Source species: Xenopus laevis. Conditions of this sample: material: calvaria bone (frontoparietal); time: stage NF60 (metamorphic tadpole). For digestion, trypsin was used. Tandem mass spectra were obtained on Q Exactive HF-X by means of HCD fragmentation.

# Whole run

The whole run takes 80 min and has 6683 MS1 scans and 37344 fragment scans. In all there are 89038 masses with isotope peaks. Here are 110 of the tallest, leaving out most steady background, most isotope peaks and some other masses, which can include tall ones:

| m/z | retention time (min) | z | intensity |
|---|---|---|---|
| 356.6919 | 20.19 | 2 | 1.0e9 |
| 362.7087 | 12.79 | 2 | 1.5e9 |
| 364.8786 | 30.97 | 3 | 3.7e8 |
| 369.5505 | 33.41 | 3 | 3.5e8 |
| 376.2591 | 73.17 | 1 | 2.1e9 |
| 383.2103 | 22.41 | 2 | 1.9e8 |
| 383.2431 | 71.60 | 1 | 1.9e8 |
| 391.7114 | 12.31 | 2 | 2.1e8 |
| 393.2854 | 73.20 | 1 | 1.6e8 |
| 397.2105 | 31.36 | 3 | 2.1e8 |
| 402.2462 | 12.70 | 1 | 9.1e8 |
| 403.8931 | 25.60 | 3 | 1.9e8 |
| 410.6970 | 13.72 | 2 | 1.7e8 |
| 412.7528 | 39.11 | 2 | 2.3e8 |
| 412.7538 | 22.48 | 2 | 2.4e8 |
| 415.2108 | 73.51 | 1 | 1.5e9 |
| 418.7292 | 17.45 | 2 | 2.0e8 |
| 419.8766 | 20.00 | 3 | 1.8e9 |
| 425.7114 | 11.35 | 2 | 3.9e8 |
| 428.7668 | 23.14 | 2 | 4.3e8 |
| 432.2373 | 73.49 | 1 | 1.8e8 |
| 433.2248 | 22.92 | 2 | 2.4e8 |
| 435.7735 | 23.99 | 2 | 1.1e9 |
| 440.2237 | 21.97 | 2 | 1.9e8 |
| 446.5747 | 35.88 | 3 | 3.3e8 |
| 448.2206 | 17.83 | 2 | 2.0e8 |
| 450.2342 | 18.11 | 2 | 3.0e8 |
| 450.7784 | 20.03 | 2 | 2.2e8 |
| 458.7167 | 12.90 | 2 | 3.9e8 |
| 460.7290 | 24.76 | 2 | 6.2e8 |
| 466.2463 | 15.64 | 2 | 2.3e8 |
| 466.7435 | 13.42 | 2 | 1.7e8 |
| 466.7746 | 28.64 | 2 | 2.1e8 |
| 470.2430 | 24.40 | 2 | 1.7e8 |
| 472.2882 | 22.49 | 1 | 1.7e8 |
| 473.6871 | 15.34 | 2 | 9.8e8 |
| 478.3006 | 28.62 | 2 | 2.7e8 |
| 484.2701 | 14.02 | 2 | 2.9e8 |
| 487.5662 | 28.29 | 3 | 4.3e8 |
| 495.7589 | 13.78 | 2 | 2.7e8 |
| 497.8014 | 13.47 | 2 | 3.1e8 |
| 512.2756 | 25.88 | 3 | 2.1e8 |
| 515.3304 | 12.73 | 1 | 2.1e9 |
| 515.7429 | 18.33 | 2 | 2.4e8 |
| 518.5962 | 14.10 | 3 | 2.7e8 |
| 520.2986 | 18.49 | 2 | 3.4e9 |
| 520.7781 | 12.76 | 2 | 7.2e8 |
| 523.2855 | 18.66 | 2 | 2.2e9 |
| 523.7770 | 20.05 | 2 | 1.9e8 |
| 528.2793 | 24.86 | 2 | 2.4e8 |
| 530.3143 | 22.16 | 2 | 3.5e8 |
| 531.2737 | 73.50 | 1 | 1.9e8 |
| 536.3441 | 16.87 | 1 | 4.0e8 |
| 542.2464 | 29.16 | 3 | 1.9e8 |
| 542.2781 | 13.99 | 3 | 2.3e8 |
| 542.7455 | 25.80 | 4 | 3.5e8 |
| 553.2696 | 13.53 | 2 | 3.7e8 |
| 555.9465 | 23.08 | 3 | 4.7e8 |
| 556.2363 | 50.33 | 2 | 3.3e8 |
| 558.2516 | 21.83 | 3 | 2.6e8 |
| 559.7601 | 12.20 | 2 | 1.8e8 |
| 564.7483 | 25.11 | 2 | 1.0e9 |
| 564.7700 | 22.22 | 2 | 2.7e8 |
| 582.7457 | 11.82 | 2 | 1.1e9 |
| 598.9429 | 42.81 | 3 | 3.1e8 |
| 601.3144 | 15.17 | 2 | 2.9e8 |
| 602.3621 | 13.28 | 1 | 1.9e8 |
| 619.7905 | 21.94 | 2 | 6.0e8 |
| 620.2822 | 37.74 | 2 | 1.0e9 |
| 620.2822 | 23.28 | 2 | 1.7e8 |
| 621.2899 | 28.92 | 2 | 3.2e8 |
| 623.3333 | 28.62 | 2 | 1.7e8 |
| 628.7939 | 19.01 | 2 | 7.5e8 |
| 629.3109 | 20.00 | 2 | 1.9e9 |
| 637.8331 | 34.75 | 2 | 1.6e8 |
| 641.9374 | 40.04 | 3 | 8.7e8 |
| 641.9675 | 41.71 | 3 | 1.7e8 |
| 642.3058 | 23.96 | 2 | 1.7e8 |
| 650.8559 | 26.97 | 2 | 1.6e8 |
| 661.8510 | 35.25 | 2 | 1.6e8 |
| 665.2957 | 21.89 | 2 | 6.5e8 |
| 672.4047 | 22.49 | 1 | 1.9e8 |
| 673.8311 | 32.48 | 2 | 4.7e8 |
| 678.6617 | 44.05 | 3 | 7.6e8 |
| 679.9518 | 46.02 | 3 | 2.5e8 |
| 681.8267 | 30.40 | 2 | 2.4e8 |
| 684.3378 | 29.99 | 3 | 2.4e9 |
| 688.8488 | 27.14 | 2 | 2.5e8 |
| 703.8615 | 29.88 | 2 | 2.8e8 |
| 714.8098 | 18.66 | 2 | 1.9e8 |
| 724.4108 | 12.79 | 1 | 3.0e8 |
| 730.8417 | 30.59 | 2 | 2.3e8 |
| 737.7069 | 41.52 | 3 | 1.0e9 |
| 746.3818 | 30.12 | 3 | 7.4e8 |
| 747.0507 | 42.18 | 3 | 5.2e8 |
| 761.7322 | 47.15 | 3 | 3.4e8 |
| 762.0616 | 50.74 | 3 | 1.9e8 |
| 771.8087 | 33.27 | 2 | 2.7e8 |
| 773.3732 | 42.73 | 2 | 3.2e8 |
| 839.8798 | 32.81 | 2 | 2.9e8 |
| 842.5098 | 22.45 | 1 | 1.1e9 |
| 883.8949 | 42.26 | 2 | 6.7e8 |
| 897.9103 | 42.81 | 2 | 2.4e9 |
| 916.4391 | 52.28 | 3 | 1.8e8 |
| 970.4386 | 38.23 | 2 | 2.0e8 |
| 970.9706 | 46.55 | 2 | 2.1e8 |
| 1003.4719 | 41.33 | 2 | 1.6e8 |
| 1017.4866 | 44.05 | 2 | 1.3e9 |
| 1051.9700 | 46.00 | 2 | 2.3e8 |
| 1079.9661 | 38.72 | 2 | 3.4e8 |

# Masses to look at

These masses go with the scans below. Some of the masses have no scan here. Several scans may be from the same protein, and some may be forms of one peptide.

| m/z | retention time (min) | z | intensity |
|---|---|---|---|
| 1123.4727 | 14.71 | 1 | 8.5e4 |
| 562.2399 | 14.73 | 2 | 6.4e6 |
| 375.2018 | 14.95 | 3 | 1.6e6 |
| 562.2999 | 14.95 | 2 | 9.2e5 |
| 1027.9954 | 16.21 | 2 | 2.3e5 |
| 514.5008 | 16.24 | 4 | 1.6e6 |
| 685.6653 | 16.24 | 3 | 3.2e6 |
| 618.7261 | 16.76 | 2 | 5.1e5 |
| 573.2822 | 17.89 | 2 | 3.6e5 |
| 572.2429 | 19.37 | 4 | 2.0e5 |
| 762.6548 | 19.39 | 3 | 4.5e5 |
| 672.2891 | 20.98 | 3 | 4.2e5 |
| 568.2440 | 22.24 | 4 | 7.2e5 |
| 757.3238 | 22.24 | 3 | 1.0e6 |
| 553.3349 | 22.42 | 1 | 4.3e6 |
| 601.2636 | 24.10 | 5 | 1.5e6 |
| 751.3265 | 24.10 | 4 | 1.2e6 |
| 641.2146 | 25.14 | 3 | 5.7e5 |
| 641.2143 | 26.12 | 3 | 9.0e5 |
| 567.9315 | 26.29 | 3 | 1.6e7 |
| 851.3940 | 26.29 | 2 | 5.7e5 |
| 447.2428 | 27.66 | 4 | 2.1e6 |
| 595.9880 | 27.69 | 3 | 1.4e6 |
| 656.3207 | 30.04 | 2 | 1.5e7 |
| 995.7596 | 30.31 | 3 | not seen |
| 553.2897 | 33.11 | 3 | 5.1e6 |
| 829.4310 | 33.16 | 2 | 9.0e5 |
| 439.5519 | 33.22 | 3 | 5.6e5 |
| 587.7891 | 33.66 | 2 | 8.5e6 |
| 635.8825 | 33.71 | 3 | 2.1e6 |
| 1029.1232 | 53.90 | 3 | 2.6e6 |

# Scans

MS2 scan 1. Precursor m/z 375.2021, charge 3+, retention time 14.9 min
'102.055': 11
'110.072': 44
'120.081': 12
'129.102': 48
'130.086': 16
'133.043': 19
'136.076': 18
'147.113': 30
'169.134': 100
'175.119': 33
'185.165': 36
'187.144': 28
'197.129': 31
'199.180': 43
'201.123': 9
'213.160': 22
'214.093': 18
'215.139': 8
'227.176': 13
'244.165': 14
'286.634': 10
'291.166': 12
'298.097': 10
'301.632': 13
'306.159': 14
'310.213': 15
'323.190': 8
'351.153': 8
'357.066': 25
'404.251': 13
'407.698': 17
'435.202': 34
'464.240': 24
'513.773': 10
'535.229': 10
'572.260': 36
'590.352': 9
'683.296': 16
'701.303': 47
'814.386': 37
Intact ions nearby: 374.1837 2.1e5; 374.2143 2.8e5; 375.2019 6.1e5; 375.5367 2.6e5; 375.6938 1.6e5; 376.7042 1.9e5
Fragment annotation: 147.11 y1 | 435.20 y3 | 572.26 y4 | 286.63 y4(2+) | 701.30 y5 | 351.15 y5(2+) | 814.39 y6 | 407.70 y6(2+) | 464.24 y7(2+) | 513.77 y8(2+) | 197.13 b2 | 310.21 b3 | 129.10 y1-18 | 130.09 y1-17 | 683.30 y5-18 | 169.13 a2 | 185.17 internal VL-28 | 199.18 internal LI-28 | 213.16 internal VL | 227.18 internal LI | 298.10 internal HC[Carbamidomethyl] | 102.06 imm. E | 110.07 imm. H | 133.04 imm. C(cam)
Sequence: PVLIEHC[Carbamidomethyl]QK
ID confidence: very high
Source protein: Albumin B (alb-b, P14872) (or a close relative)

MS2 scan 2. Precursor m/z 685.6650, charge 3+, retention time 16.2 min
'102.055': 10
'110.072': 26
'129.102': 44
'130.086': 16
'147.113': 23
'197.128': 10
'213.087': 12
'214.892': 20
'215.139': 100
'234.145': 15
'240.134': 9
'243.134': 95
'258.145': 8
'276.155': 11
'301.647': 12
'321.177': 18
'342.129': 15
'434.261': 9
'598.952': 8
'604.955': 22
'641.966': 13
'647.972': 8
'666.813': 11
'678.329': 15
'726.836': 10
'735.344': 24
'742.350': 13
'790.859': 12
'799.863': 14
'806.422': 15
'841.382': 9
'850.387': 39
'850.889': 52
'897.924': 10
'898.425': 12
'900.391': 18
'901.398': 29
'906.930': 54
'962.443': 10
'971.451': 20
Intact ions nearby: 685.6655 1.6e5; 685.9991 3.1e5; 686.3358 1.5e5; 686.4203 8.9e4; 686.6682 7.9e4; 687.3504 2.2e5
Fragment annotation: 147.11 y1 | 234.15 y2 | 321.18 y3 | 434.26 y4 | 678.33 y6 | 806.42 y7 | 666.81 y11(2+) | 735.34 y12(2+) | 799.86 y13(2+) | 850.39 y14(2+) | 906.93 y15(2+) | 604.96 y15(3+) | 971.45 y16(2+) | 647.97 y16(3+) | 243.13 b2 | 129.10 y1-18 | 130.09 y1-17 | 726.84 y12-17(2+) | 790.86 y13-18(2+) | 841.38 y14-18(2+) | 897.92 y15-18(2+) | 898.43 y15-17(2+) | 962.44 y16-18(2+) | 215.14 a2 | 102.06 imm. E | 110.07 imm. H | 850.89 y14(2+) iso1
Sequence: LELTEHTC[Carbamidomethyl]QHKDELSSK
ID confidence: very high
Source protein: Albumin B (alb-b, P14872)

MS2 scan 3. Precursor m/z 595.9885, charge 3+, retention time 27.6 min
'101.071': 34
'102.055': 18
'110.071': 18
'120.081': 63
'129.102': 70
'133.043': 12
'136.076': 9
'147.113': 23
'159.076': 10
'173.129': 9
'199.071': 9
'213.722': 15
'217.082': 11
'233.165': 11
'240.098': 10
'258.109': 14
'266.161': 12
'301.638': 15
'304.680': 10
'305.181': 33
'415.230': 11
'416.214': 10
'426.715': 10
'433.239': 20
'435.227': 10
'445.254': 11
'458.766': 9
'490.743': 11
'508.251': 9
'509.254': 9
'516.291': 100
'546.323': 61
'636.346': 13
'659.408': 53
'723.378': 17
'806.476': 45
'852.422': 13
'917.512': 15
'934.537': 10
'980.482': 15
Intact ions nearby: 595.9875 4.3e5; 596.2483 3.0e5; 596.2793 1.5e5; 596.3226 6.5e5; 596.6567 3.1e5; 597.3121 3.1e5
Fragment annotation: 147.11 y1 | 305.18 y3 | 433.24 y4 | 546.32 y5 | 659.41 y6 | 806.48 y7 | 934.54 y8 | 266.16 b2 | 636.35 b5 | 723.38 b6 | 852.42 b7 | 426.72 b7(2+) | 980.48 b8 | 490.74 b8(2+) | 129.10 y1-18 | 415.23 y4-18 | 416.21 y4-17 | 917.51 y8-17 | 458.77 y8-18(2+) | 159.08 internal SA | 199.07 internal SE-18 | 217.08 internal SE | 240.10 internal QE-18 | 258.11 internal QE | 508.25 internal HQEL | 101.07 imm. Q | 102.06 imm. E | 110.07 imm. H | 120.08 imm. F
Sequence: KHQELSEQFLLQSAK
ID confidence: very high
Source protein: Albumin B (alb-b, P14872)

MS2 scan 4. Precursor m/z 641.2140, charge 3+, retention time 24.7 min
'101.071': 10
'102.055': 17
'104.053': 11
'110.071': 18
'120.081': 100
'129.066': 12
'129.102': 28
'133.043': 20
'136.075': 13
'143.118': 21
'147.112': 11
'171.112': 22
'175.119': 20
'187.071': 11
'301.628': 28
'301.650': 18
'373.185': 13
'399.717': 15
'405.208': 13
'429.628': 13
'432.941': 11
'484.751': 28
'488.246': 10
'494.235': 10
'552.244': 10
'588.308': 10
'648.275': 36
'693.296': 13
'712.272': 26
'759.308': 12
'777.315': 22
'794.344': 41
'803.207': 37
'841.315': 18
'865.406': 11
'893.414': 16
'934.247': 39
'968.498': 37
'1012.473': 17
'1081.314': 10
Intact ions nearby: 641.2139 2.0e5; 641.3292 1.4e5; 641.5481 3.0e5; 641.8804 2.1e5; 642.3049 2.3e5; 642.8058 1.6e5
Fragment annotation: 175.12 y1 | 405.21 y3 | 552.24 y4 | 712.27 y5 | 841.32 y6 | 803.21 b6 | 934.25 b7 | 1081.31 b8 | 488.25 y4-64 | 648.28 y5-64 | 777.32 y6-64 | 102.06 imm. E | 104.05 imm. M | 110.07 imm. H | 120.08 imm. F | 133.04 imm. C(cam)
Sequence: DC[Carbamidomethyl]C[Carbamidomethyl]HDDMFEC[Carbamidomethyl]M[Oxidation]TER
ID confidence: very high
Source protein: Albumin B (alb-b, P14872)

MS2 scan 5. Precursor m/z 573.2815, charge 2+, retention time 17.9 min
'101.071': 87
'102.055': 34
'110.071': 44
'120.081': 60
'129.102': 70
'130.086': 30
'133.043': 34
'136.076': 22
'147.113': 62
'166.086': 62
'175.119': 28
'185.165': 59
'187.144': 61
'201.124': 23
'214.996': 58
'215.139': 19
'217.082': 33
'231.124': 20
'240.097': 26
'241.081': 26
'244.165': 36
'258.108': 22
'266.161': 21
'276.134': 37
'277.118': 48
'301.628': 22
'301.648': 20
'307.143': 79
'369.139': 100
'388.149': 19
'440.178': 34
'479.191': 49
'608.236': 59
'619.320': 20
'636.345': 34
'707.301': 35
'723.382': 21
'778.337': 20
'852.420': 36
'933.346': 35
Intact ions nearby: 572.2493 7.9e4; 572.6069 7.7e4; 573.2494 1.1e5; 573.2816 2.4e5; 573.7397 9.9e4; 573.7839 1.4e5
Relative to scan 3, this peptide measures about 640.40 Da lighter. Shared peaks include scan 3's b2, b5, b6 and b7. Moved by the same mass: that scan's y7 to 166.09 (y1 here).
Fragment annotation: 166.09 y1 | 266.16 b2 | 636.35 b5 | 723.38 b6 | 852.42 b7 | 276.13 y2-18 | 277.12 y2-17 | 619.32 b5-17 | 101.07 imm. Q | 102.06 imm. E | 110.07 imm. H | 120.08 imm. F
Sequence: KHQELSEQF
ID confidence: very high
Source protein: Albumin B (alb-b, P14872)

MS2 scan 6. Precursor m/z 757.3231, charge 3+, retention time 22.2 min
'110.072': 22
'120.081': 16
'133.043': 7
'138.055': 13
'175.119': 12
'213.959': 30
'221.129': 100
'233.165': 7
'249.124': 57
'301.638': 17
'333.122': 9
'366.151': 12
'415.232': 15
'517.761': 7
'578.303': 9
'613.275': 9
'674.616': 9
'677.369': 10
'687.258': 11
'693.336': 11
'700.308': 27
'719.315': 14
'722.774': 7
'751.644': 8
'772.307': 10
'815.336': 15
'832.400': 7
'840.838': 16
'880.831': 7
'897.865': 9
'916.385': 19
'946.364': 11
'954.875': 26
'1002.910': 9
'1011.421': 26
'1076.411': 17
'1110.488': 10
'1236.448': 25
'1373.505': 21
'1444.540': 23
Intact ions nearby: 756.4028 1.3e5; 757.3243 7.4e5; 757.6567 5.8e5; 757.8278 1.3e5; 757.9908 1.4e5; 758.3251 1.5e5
Fragment annotation: 175.12 y1 | 613.28 y5 | 700.31 y6 | 815.34 y7 | 916.39 y8 | 1076.41 y9 | 1236.45 y10 | 1373.51 y11 | 687.26 y11(2+) | 1444.54 y12 | 722.77 y12(2+) | 772.31 y13(2+) | 840.84 y14(2+) | 897.87 y15(2+) | 954.88 y16(2+) | 1011.42 y17(2+) | 674.62 y17(3+) | 249.12 b2 | 517.76 b9(2+) | 946.36 y16-17(2+) | 1002.91 y17-17(2+) | 719.32 b12-18(2+) | 221.13 a2 | 751.64 parent-17(3+) | 366.15 internal NNH | 110.07 imm. H | 120.08 imm. F | 133.04 imm. C(cam)
Sequence: TFINNHVAHC[Carbamidomethyl]C[Carbamidomethyl]TDSYSGMR
ID confidence: very high
Source protein: Albumin B (alb-b, P14872) (or a close relative)

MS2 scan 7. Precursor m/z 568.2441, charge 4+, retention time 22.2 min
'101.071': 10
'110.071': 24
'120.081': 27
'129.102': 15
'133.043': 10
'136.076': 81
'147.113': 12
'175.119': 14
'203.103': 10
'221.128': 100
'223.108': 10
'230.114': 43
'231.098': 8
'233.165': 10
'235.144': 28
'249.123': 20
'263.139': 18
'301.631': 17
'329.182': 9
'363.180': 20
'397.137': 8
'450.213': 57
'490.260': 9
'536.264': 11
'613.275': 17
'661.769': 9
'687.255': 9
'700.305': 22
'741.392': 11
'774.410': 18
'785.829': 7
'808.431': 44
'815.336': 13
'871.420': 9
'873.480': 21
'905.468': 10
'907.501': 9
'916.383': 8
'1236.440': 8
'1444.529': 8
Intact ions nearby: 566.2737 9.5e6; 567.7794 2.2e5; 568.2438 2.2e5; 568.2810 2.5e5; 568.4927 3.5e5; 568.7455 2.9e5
Same neutral mass as scan 6, at another charge and at about the same time. Recurring here: that scan's y1, y5, y6, y7, y8, y10, y11(2+) and y12.
Fragment annotation: 175.12 y1 | 363.18 y3 | 450.21 y4 | 613.28 y5 | 700.31 y6 | 815.34 y7 | 916.38 y8 | 1236.44 y10 | 687.26 y11(2+) | 1444.53 y12 | 249.12 b2 | 785.83 b13(2+) | 221.13 a2 | 110.07 imm. H | 120.08 imm. F | 133.04 imm. C(cam) | 136.08 imm. Y
Sequence: TFINNHVAHC[Carbamidomethyl]C[Carbamidomethyl]TDSYSGMR
ID confidence: very high
Source protein: Albumin B (alb-b, P14872) (or a close relative)

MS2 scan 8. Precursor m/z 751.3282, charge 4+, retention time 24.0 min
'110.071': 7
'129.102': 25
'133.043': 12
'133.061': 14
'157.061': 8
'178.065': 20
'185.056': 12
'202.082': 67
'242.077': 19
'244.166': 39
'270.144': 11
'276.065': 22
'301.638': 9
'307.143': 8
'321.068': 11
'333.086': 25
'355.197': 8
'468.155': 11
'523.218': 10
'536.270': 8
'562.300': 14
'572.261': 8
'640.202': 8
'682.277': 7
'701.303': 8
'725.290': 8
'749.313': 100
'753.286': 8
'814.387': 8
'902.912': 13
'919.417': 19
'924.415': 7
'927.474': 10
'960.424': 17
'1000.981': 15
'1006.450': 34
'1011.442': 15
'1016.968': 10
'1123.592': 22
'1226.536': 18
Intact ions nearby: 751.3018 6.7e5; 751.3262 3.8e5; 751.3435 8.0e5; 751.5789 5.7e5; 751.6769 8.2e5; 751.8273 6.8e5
Against scan 1, this peptide measures about 1878.70 Da heavier. Shared peaks include scan 1's y4, y5 and y6.
Fragment annotation: 572.26 y4 | 701.30 y5 | 814.39 y6 | 927.47 y7 | 1123.59 y9 | 562.30 y9(2+) | 1000.98 y16(2+) | 321.07 b2 | 129.10 y1-18 | 133.04 a1 | 110.07 imm. H
Sequence: C[Carbamidomethyl]C[Carbamidomethyl]TADEHQPC[Carbamidomethyl]FDTEKPVLIEHC[Carbamidomethyl]QK
ID confidence: high
Source protein: Albumin B (alb-b, P14872) (or a close relative)
Another precursor seems to contribute: DC[Carbamidomethyl]GYSGIPESEC[Carbamidomethyl]K/2 at m/z 751.30, with 276.07 b2 | 307.14 y2 | 333.09 b3 | 523.22 y4 | 640.20 b6 | 749.31 y6 | 753.29 b7 | 919.42 y8 | 1006.45 y9 | 1226.54 y11

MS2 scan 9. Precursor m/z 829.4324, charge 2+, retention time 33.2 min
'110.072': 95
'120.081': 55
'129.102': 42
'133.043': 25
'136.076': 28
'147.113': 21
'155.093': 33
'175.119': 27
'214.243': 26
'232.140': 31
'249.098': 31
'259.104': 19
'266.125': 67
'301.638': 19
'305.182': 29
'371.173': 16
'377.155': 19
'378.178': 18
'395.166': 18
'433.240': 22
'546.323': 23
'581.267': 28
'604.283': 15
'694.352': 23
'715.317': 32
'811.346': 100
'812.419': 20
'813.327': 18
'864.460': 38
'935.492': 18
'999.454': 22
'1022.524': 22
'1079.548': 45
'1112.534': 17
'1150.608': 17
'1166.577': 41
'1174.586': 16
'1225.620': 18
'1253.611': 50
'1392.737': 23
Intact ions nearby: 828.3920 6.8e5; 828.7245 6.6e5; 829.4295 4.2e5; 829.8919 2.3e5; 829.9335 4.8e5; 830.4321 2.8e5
Against scan 3, the neutral mass is about 128.09 Da lighter. The peaks in common include scan 3's y1, y3, y4 and y5.
Fragment annotation: 147.11 y1 | 305.18 y3 | 433.24 y4 | 546.32 y5 | 1150.61 y10 | 1392.74 y12 | 266.13 b2 | 395.17 b3 | 999.45 b8 | 1112.53 b9 | 1225.62 b10 | 129.10 y1-18 | 249.10 b2-17 | 377.16 b3-18 | 110.07 imm. H | 120.08 imm. F
Sequence: HQELSEQFLLQSAK
ID confidence: very high
Source protein: Albumin B (alb-b, P14872)

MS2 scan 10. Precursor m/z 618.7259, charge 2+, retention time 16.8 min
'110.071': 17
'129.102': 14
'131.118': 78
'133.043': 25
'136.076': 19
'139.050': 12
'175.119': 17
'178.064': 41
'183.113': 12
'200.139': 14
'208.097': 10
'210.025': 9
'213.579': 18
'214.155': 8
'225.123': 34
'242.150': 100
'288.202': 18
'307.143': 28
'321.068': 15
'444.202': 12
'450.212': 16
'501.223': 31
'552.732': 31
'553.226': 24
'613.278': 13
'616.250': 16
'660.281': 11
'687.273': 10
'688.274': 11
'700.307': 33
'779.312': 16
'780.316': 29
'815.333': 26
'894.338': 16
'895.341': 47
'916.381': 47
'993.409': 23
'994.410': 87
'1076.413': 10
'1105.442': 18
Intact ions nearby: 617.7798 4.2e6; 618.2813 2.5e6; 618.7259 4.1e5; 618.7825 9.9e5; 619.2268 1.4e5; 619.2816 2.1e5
Relative to scan 7, the neutral mass is about 1033.51 Da lighter. Shared peaks include scan 7's y1, y4, y5, y6, y7 and y8.
Fragment annotation: 175.12 y1 | 450.21 y4 | 613.28 y5 | 307.14 y5(2+) | 700.31 y6 | 815.33 y7 | 916.38 y8 | 1076.41 y9 | 321.07 b2 | 133.04 a1 | 136.08 imm. Y
Sequence: C[Carbamidomethyl]C[Carbamidomethyl]TDSYSGMR
ID confidence: very high
Source protein: Albumin B (alb-b, P14872) (or a close relative)

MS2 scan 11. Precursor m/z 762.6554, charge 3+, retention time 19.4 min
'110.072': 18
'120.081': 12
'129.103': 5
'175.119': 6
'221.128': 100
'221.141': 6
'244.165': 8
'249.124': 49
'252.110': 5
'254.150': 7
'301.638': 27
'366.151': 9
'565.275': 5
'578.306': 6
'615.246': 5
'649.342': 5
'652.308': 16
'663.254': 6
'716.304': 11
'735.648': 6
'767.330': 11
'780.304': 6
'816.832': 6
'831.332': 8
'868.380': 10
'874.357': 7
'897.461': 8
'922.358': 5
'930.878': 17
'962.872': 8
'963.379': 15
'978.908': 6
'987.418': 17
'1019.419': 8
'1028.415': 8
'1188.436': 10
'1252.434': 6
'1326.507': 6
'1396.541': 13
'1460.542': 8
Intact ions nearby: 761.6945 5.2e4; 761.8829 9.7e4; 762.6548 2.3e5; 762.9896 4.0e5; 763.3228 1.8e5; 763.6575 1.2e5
Compared with scan 6, the neutral mass is about 16.00 Da heavier. Recurring here: that scan's b2 and y1. Moved by the same mass, divided by the ion's charge: that scan's y6 to 716.30, y7 to 831.33, y10 to 1252.43, y12 to 1460.54, y13(2+) to 780.30.
Fragment annotation: 175.12 y1 | 716.30 y6 | 831.33 y7 | 1252.43 y10 | 1460.54 y12 | 780.30 y13(2+) | 962.87 y16(2+) | 1019.42 y17(2+) | 249.12 b2 | 897.46 b8 | 565.28 y5-64 | 652.31 y6-64 | 767.33 y7-64 | 868.38 y8-64 | 1028.42 y9-64 | 1188.44 y10-64 | 1396.54 y12-64 | 930.88 y16-64(2+) | 987.42 y17-64(2+) | 221.13 a2 | 252.11 internal NH | 366.15 internal NNH | 110.07 imm. H | 120.08 imm. F | 963.38 y16(2+) iso1
Sequence: TFINNHVAHC[Carbamidomethyl]C[Carbamidomethyl]TDSYSGM[Oxidation]R
ID confidence: very high
Source protein: Albumin B (alb-b, P14872) (or a close relative)

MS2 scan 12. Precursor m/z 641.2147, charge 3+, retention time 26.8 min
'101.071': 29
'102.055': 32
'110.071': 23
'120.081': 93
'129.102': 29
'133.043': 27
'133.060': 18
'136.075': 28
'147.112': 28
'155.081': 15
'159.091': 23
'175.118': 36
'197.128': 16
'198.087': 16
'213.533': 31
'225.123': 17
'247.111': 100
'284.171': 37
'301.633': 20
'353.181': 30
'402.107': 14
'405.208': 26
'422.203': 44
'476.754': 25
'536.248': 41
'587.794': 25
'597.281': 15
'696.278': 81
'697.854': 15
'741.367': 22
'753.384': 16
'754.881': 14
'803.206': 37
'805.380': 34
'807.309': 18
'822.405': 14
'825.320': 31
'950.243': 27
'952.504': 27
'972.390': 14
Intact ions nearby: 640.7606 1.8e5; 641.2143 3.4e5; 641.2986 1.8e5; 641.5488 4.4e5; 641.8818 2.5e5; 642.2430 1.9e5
Same precursor as scan 4, but 2 min later. A modification may sit on another residue here, which would move the fragments between the two sites. Shared peaks include scan 4's b6, y1 and y3.
Fragment annotation: 175.12 y1 | 405.21 y3 | 536.25 y4 | 696.28 y5 | 825.32 y6 | 972.39 y7 | 803.21 b6 | 402.11 b6(2+) | 950.24 b7 | 807.31 y6-18 | 102.06 imm. E | 110.07 imm. H | 120.08 imm. F | 133.04 imm. C(cam)
Sequence: DC[Carbamidomethyl]C[Carbamidomethyl]HDDM[Oxidation]FEC[Carbamidomethyl]MTER
ID confidence: very high
Source protein: Albumin B (alb-b, P14872)

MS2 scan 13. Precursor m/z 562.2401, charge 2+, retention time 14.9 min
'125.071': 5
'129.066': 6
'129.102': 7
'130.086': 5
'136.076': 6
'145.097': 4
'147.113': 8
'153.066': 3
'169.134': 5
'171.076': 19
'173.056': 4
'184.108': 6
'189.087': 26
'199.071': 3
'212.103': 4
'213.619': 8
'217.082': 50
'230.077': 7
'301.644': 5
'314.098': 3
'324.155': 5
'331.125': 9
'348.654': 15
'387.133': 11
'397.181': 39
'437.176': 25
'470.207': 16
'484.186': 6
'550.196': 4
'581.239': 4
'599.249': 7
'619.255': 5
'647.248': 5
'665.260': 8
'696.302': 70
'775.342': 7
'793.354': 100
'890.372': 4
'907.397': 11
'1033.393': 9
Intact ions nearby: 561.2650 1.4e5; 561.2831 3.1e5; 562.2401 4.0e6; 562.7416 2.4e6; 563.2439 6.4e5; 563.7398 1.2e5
Fragment annotation: 147.11 y1 | 470.21 y3 | 599.25 y4 | 696.30 y5 | 348.65 y5(2+) | 793.35 y6 | 397.18 y6(2+) | 907.40 y7 | 217.08 b2 | 331.13 b3 | 129.10 y1-18 | 130.09 y1-17 | 581.24 y4-18 | 775.34 y6-18 | 890.37 y7-17 | 199.07 b2-18 | 314.10 b3-17 | 189.09 a2 | 184.11 internal NP-28 | 212.10 internal NP | 230.08 internal DN | 324.16 internal PPE | 387.13 internal PEC[Carbamidomethyl] | 484.19 internal PPEC[Carbamidomethyl] | 550.20 internal PEC[Carbamidomethyl]Y | 647.25 internal PPEC[Carbamidomethyl]Y | 136.08 imm. Y
Sequence: TDNPPEC[Carbamidomethyl]YK
ID confidence: very high
Source protein: Albumin B (alb-b, P14872)

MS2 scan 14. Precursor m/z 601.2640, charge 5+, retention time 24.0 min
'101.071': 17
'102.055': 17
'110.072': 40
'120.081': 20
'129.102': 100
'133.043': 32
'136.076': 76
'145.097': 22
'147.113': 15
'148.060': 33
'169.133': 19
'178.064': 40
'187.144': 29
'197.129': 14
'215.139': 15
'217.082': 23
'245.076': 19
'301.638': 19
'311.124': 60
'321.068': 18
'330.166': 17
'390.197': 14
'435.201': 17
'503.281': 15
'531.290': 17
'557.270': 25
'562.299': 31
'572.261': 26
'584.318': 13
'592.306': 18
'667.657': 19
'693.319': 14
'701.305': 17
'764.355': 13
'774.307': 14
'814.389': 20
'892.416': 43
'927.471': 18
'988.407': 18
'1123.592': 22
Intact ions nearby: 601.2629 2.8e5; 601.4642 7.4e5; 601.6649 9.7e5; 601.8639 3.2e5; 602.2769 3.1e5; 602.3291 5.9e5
The same neutral mass as scan 8, in a different charge state and at about the same time. Shared peaks include that scan's b2, y4, y5, y6, y7, y9 and y9(2+).
Fragment annotation: 147.11 y1 | 435.20 y3 | 572.26 y4 | 701.31 y5 | 814.39 y6 | 927.47 y7 | 1123.59 y9 | 562.30 y9(2+) | 667.66 y16(3+) | 321.07 b2 | 129.10 y1-18 | 133.04 a1 | 101.07 imm. Q | 102.06 imm. E | 110.07 imm. H | 120.08 imm. F
Sequence: C[Carbamidomethyl]C[Carbamidomethyl]TADEHQPC[Carbamidomethyl]FDTEKPVLIEHC[Carbamidomethyl]QK
ID confidence: high
Source protein: Albumin B (alb-b, P14872) (or a close relative)

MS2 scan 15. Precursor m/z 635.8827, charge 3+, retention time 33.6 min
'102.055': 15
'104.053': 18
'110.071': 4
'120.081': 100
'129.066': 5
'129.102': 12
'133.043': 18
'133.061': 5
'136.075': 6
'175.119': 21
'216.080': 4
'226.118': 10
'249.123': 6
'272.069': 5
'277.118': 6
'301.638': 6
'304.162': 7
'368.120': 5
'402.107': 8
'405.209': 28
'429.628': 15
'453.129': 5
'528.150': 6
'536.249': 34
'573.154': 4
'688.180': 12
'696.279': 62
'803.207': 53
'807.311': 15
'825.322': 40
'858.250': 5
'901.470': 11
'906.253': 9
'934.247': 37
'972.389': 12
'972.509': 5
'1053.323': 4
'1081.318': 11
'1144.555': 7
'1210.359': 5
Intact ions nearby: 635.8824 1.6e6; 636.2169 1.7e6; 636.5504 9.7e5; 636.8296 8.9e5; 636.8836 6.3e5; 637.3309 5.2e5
Relative to scan 4, this peptide measures about 15.99 Da lighter. The peaks in common include scan 4's b6, b7, b8, y1 and y3. Shifted by that mass: scan 4's y4 to 536.25, y5 to 696.28, y6 to 825.32.
Fragment annotation: 175.12 y1 | 304.16 y2 | 405.21 y3 | 536.25 y4 | 696.28 y5 | 825.32 y6 | 972.39 y7 | 573.15 b4 | 688.18 b5 | 803.21 b6 | 402.11 b6(2+) | 934.25 b7 | 1081.32 b8 | 1210.36 b9 | 807.31 y6-18 | 906.25 a7 | 1053.32 a8 | 249.12 internal FE-28 | 277.12 internal FE | 368.12 internal HDD | 528.15 internal C[Carbamidomethyl]HDD | 102.06 imm. E | 104.05 imm. M | 110.07 imm. H | 120.08 imm. F | 133.04 imm. C(cam)
Sequence: DC[Carbamidomethyl]C[Carbamidomethyl]HDDMFEC[Carbamidomethyl]MTER
ID confidence: very high
Source protein: Albumin B (alb-b, P14872)

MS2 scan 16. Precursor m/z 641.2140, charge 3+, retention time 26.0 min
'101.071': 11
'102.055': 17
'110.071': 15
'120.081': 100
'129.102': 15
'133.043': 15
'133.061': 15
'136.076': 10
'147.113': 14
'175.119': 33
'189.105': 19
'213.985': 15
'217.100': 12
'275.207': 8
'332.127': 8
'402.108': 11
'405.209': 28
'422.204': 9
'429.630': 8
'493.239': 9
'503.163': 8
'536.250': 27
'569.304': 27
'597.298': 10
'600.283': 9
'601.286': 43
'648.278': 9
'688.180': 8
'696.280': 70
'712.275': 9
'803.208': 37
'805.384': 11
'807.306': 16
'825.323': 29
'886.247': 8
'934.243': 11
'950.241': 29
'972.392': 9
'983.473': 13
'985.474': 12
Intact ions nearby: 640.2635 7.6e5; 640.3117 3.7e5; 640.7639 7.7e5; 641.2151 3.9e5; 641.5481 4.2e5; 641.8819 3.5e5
The same precursor as scan 4. A modification may sit on another residue here, which would move the fragments between the two sites. The peaks in common include scan 4's b6, y1 and y3.
Fragment annotation: 175.12 y1 | 405.21 y3 | 536.25 y4 | 696.28 y5 | 825.32 y6 | 972.39 y7 | 688.18 b5 | 803.21 b6 | 402.11 b6(2+) | 950.24 b7 | 807.31 y6-18 | 886.25 b7-64 | 102.06 imm. E | 110.07 imm. H | 120.08 imm. F | 133.04 imm. C(cam)
Sequence: DC[Carbamidomethyl]C[Carbamidomethyl]HDDM[Oxidation]FEC[Carbamidomethyl]MTER
ID confidence: very high
Source protein: Albumin B (alb-b, P14872)

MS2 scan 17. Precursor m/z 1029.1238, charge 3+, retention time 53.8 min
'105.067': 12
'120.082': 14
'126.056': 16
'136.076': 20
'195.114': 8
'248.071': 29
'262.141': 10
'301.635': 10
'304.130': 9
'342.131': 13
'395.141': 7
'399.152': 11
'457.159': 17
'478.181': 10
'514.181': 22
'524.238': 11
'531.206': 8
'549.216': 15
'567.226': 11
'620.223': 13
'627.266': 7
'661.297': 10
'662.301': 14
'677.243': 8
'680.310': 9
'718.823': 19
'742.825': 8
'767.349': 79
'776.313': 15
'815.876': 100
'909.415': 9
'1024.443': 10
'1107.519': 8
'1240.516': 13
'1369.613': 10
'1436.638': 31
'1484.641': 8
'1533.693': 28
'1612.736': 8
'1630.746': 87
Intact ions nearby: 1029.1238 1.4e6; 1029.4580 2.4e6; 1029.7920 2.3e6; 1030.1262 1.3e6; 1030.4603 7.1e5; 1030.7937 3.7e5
Fragment annotation: 262.14 y2 | 524.24 y4 | 661.30 y5 | 909.42 y7 | 1024.44 y8 | 1240.52 y10 | 1436.64 y12 | 718.82 y12(2+) | 1533.69 y13 | 767.35 y13(2+) | 1630.75 y14 | 815.88 y14(2+) | 248.07 b2 | 395.14 b3 | 567.23 b5 | 680.31 b6 | 1612.74 y14-18 | 478.18 b4-18 | 549.22 b5-18 | 662.30 b6-18 | 195.11 internal PP | 342.13 internal PDE | 399.15 internal GPDE | 457.16 internal PDED | 620.22 internal PDEDY | 120.08 imm. F | 136.08 imm. Y
Sequence: SC[Carbamidomethyl]FTALGPDEDYVPPPVTDDTFHFDDK
ID confidence: high
Source protein: Albumin B (alb-b, P14872) (or a close relative)

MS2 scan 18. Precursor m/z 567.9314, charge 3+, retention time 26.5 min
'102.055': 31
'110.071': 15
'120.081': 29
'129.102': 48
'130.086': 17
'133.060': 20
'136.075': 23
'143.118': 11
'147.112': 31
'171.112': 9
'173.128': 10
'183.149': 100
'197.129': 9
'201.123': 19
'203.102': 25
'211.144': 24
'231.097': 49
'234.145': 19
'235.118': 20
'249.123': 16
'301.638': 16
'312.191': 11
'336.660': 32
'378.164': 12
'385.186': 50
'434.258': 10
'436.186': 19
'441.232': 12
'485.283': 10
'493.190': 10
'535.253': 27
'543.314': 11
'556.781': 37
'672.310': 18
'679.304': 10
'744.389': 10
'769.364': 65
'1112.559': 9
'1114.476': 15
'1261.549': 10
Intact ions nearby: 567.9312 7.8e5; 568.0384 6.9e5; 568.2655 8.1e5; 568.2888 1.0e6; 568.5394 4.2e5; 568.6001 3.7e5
Fragment annotation: 147.11 y1 | 436.19 y3 | 535.25 y4 | 672.31 y5 | 336.66 y5(2+) | 769.36 y6 | 385.19 y6(2+) | 1114.48 y9 | 1261.55 y10 | 211.14 b2 | 312.19 b3 | 441.23 b4 | 129.10 y1-18 | 130.09 y1-17 | 183.15 a2 | 203.10 internal TE-28 | 231.10 internal TE | 235.12 internal PH | 249.12 internal FT | 378.16 internal TEF | 493.19 internal FTED | 102.06 imm. E | 110.07 imm. H | 120.08 imm. F
Sequence: PITEFTEDPHVC[Carbamidomethyl]EK
ID confidence: very high
Source protein: Albumin B (alb-b, P14872) (or a close relative)

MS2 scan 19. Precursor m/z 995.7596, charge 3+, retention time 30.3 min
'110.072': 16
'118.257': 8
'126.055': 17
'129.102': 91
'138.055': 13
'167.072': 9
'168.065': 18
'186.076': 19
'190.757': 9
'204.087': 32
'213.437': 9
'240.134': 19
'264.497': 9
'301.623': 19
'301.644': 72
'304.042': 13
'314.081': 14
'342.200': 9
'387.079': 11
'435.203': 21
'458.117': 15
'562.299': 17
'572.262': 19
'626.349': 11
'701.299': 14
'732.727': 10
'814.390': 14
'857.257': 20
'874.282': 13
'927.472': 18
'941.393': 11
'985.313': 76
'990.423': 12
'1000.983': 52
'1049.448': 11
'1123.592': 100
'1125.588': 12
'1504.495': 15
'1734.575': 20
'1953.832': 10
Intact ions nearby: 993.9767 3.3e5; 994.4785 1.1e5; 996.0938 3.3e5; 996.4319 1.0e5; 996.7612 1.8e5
Fragment annotation: 435.20 y3 | 572.26 y4 | 701.30 y5 | 814.39 y6 | 927.47 y7 | 1123.59 y9 | 562.30 y9(2+) | 626.35 y10(2+) | 1000.98 y16(2+) | 304.04 b2 | 857.26 b7 | 985.31 b8 | 1504.50 b12 | 1734.58 b14 | 129.10 y1-18 | 387.08 b3-18 | 458.12 b4-18 | 110.07 imm. H
Sequence: C[Pyro-carbamidomethyl]C[Carbamidomethyl]TADEHQPC[Carbamidomethyl]FDTEKPVLIEHC[Carbamidomethyl]QK
ID confidence: low
Source protein: Albumin B (alb-b, P14872) (or a close relative), if the peptide is right

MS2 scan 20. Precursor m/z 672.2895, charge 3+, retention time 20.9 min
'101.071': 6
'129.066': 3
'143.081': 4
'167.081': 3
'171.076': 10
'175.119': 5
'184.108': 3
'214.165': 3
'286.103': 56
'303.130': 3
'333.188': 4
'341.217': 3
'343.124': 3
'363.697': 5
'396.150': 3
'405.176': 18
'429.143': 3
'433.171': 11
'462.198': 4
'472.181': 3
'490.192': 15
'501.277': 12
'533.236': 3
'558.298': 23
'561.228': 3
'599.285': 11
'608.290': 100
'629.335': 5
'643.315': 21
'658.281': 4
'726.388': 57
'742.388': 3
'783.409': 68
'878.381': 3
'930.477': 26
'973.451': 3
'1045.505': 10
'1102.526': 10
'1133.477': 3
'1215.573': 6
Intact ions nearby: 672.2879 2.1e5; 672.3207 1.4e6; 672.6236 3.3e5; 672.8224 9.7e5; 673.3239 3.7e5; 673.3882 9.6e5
Fragment annotation: 175.12 y1 | 643.32 y5 | 742.39 y6 | 973.45 y8 | 1133.48 y9 | 878.38 y15(2+) | 429.14 b4-17 | 101.07 a1
Sequence: QMADIGEHC[Carbamidomethyl]C[Carbamidomethyl]AVPENQR
ID confidence: high
Source protein: Albumin B (alb-b, P14872) (or a close relative)

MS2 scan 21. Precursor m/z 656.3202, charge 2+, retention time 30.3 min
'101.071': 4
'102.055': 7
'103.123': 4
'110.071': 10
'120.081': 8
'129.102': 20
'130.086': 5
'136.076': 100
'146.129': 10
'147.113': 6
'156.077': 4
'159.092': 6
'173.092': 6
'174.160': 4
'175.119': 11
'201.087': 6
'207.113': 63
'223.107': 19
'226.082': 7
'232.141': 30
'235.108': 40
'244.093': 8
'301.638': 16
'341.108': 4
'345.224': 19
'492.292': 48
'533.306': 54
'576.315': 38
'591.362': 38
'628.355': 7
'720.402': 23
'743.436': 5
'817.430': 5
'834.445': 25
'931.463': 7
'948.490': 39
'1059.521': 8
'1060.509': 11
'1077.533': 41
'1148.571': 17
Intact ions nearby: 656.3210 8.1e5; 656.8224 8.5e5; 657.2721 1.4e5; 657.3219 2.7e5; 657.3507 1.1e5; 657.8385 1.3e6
Fragment annotation: 175.12 y1 | 232.14 y2 | 345.22 y3 | 492.29 y4 | 591.36 y5 | 720.40 y6 | 834.45 y7 | 948.49 y8 | 1077.53 y9 | 1148.57 y10 | 235.11 b2 | 931.46 y8-17 | 1059.52 y9-18 | 1060.51 y9-17 | 207.11 a2 | 173.09 internal AE-28 | 201.09 internal AE | 226.08 internal EN-18 | 244.09 internal EN | 102.06 imm. E | 120.08 imm. F | 136.08 imm. Y
Sequence: YAENNEVFLGR
ID confidence: very high
Source protein: Albumin B (alb-b, P14872)

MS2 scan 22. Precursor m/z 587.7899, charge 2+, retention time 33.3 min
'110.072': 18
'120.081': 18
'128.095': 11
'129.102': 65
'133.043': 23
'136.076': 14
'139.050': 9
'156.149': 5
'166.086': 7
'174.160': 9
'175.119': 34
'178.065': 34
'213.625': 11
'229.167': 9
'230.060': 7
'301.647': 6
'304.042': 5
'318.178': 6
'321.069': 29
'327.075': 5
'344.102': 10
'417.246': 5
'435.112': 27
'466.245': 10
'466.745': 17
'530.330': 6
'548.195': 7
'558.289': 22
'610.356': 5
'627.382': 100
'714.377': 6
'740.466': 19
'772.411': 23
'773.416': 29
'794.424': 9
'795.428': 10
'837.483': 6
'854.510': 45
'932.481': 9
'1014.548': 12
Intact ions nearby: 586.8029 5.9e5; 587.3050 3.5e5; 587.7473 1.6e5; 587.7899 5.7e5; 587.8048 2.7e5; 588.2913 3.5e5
Fragment annotation: 175.12 y1 | 417.25 y3 | 530.33 y4 | 627.38 y5 | 740.47 y6 | 854.51 y7 | 1014.55 y8 | 321.07 b2 | 435.11 b3 | 548.20 b4 | 610.36 y5-17 | 837.48 y7-17 | 133.04 a1
Sequence: C[Carbamidomethyl]C[Carbamidomethyl]NLPLLER
ID confidence: low
Close rivals: C[Carbamidomethyl]C[Carbamidomethyl]NIPLLER (low)
These differ only by I and L, which have the same mass.
Source protein: Albumin B (alb-b, P14872) (or a close relative)

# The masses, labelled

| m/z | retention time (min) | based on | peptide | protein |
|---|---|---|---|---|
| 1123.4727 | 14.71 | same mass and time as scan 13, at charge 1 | TDNPPEC[Carbamidomethyl]YK | alb-b |
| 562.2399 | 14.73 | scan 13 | TDNPPEC[Carbamidomethyl]YK | alb-b |
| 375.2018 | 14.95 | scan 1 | PVLIEHC[Carbamidomethyl]QK | alb-b (or a close relative) |
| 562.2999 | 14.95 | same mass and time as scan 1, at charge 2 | PVLIEHC[Carbamidomethyl]QK | alb-b (or a close relative) |
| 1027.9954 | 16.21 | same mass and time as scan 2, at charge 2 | LELTEHTC[Carbamidomethyl]QHKDELSSK | alb-b |
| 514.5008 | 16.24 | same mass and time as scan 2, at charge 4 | LELTEHTC[Carbamidomethyl]QHKDELSSK | alb-b |
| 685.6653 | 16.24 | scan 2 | LELTEHTC[Carbamidomethyl]QHKDELSSK | alb-b |
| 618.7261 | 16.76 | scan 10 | C[Carbamidomethyl]C[Carbamidomethyl]TDSYSGMR | alb-b (or a close relative) |
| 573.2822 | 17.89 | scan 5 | KHQELSEQF | alb-b |
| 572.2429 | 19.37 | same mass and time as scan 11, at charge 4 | TFINNHVAHC[Carbamidomethyl]C[Carbamidomethyl]TDSYSGM[Oxidation]R | alb-b (or a close relative) |
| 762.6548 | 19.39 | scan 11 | TFINNHVAHC[Carbamidomethyl]C[Carbamidomethyl]TDSYSGM[Oxidation]R | alb-b (or a close relative) |
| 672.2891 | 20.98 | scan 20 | QMADIGEHC[Carbamidomethyl]C[Carbamidomethyl]AVPENQR | alb-b (or a close relative) |
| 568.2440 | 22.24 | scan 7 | TFINNHVAHC[Carbamidomethyl]C[Carbamidomethyl]TDSYSGMR | alb-b (or a close relative) |
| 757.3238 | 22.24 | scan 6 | TFINNHVAHC[Carbamidomethyl]C[Carbamidomethyl]TDSYSGMR | alb-b (or a close relative) |
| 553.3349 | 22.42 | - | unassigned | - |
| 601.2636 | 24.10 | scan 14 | C[Carbamidomethyl]C[Carbamidomethyl]TADEHQPC[Carbamidomethyl]FDTEKPVLIEHC[Carbamidomethyl]QK | alb-b (or a close relative) |
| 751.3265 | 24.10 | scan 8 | C[Carbamidomethyl]C[Carbamidomethyl]TADEHQPC[Carbamidomethyl]FDTEKPVLIEHC[Carbamidomethyl]QK | alb-b (or a close relative) |
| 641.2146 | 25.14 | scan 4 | DC[Carbamidomethyl]C[Carbamidomethyl]HDDMFEC[Carbamidomethyl]M[Oxidation]TER | alb-b |
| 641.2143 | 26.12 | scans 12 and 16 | DC[Carbamidomethyl]C[Carbamidomethyl]HDDM[Oxidation]FEC[Carbamidomethyl]MTER | alb-b |
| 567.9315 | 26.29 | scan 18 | PITEFTEDPHVC[Carbamidomethyl]EK | alb-b (or a close relative) |
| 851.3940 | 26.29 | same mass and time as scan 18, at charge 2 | PITEFTEDPHVC[Carbamidomethyl]EK | alb-b (or a close relative) |
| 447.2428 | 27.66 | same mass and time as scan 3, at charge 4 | KHQELSEQFLLQSAK | alb-b |
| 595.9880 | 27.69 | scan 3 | KHQELSEQFLLQSAK | alb-b |
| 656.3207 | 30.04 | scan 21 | YAENNEVFLGR | alb-b |
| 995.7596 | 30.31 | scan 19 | C[Pyro-carbamidomethyl]C[Carbamidomethyl]TADEHQPC[Carbamidomethyl]FDTEKPVLIEHC[Carbamidomethyl]QK (only a guess) | alb-b (or a close relative), if the peptide is right |
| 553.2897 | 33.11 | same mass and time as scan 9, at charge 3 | HQELSEQFLLQSAK | alb-b |
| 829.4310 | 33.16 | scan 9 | HQELSEQFLLQSAK | alb-b |
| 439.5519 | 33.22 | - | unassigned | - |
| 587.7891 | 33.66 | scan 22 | C[Carbamidomethyl]C[Carbamidomethyl]NLPLLER (I or L uncertain) | alb-b (or a close relative) |
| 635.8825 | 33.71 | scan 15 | DC[Carbamidomethyl]C[Carbamidomethyl]HDDMFEC[Carbamidomethyl]MTER | alb-b |
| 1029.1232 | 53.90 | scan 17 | SC[Carbamidomethyl]FTALGPDEDYVPPPVTDDTFHFDDK | alb-b (or a close relative) |

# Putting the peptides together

- Scans 1, 2, 3, 4, 5, 6, 7, 8, 9, 10, 11, 12, 13, 14, 15, 16, 17, 18, 20, 21 and 22: 15 peptides of Albumin B (alb-b, P14872). These scans cover residues 267-297, 301-309, 328-352, 360-374, 386-394, 452-468, 490-535 and 581-604 of its 607 residues. 8 of the peptides could also come from a close relative. Scan 19 may belong here too.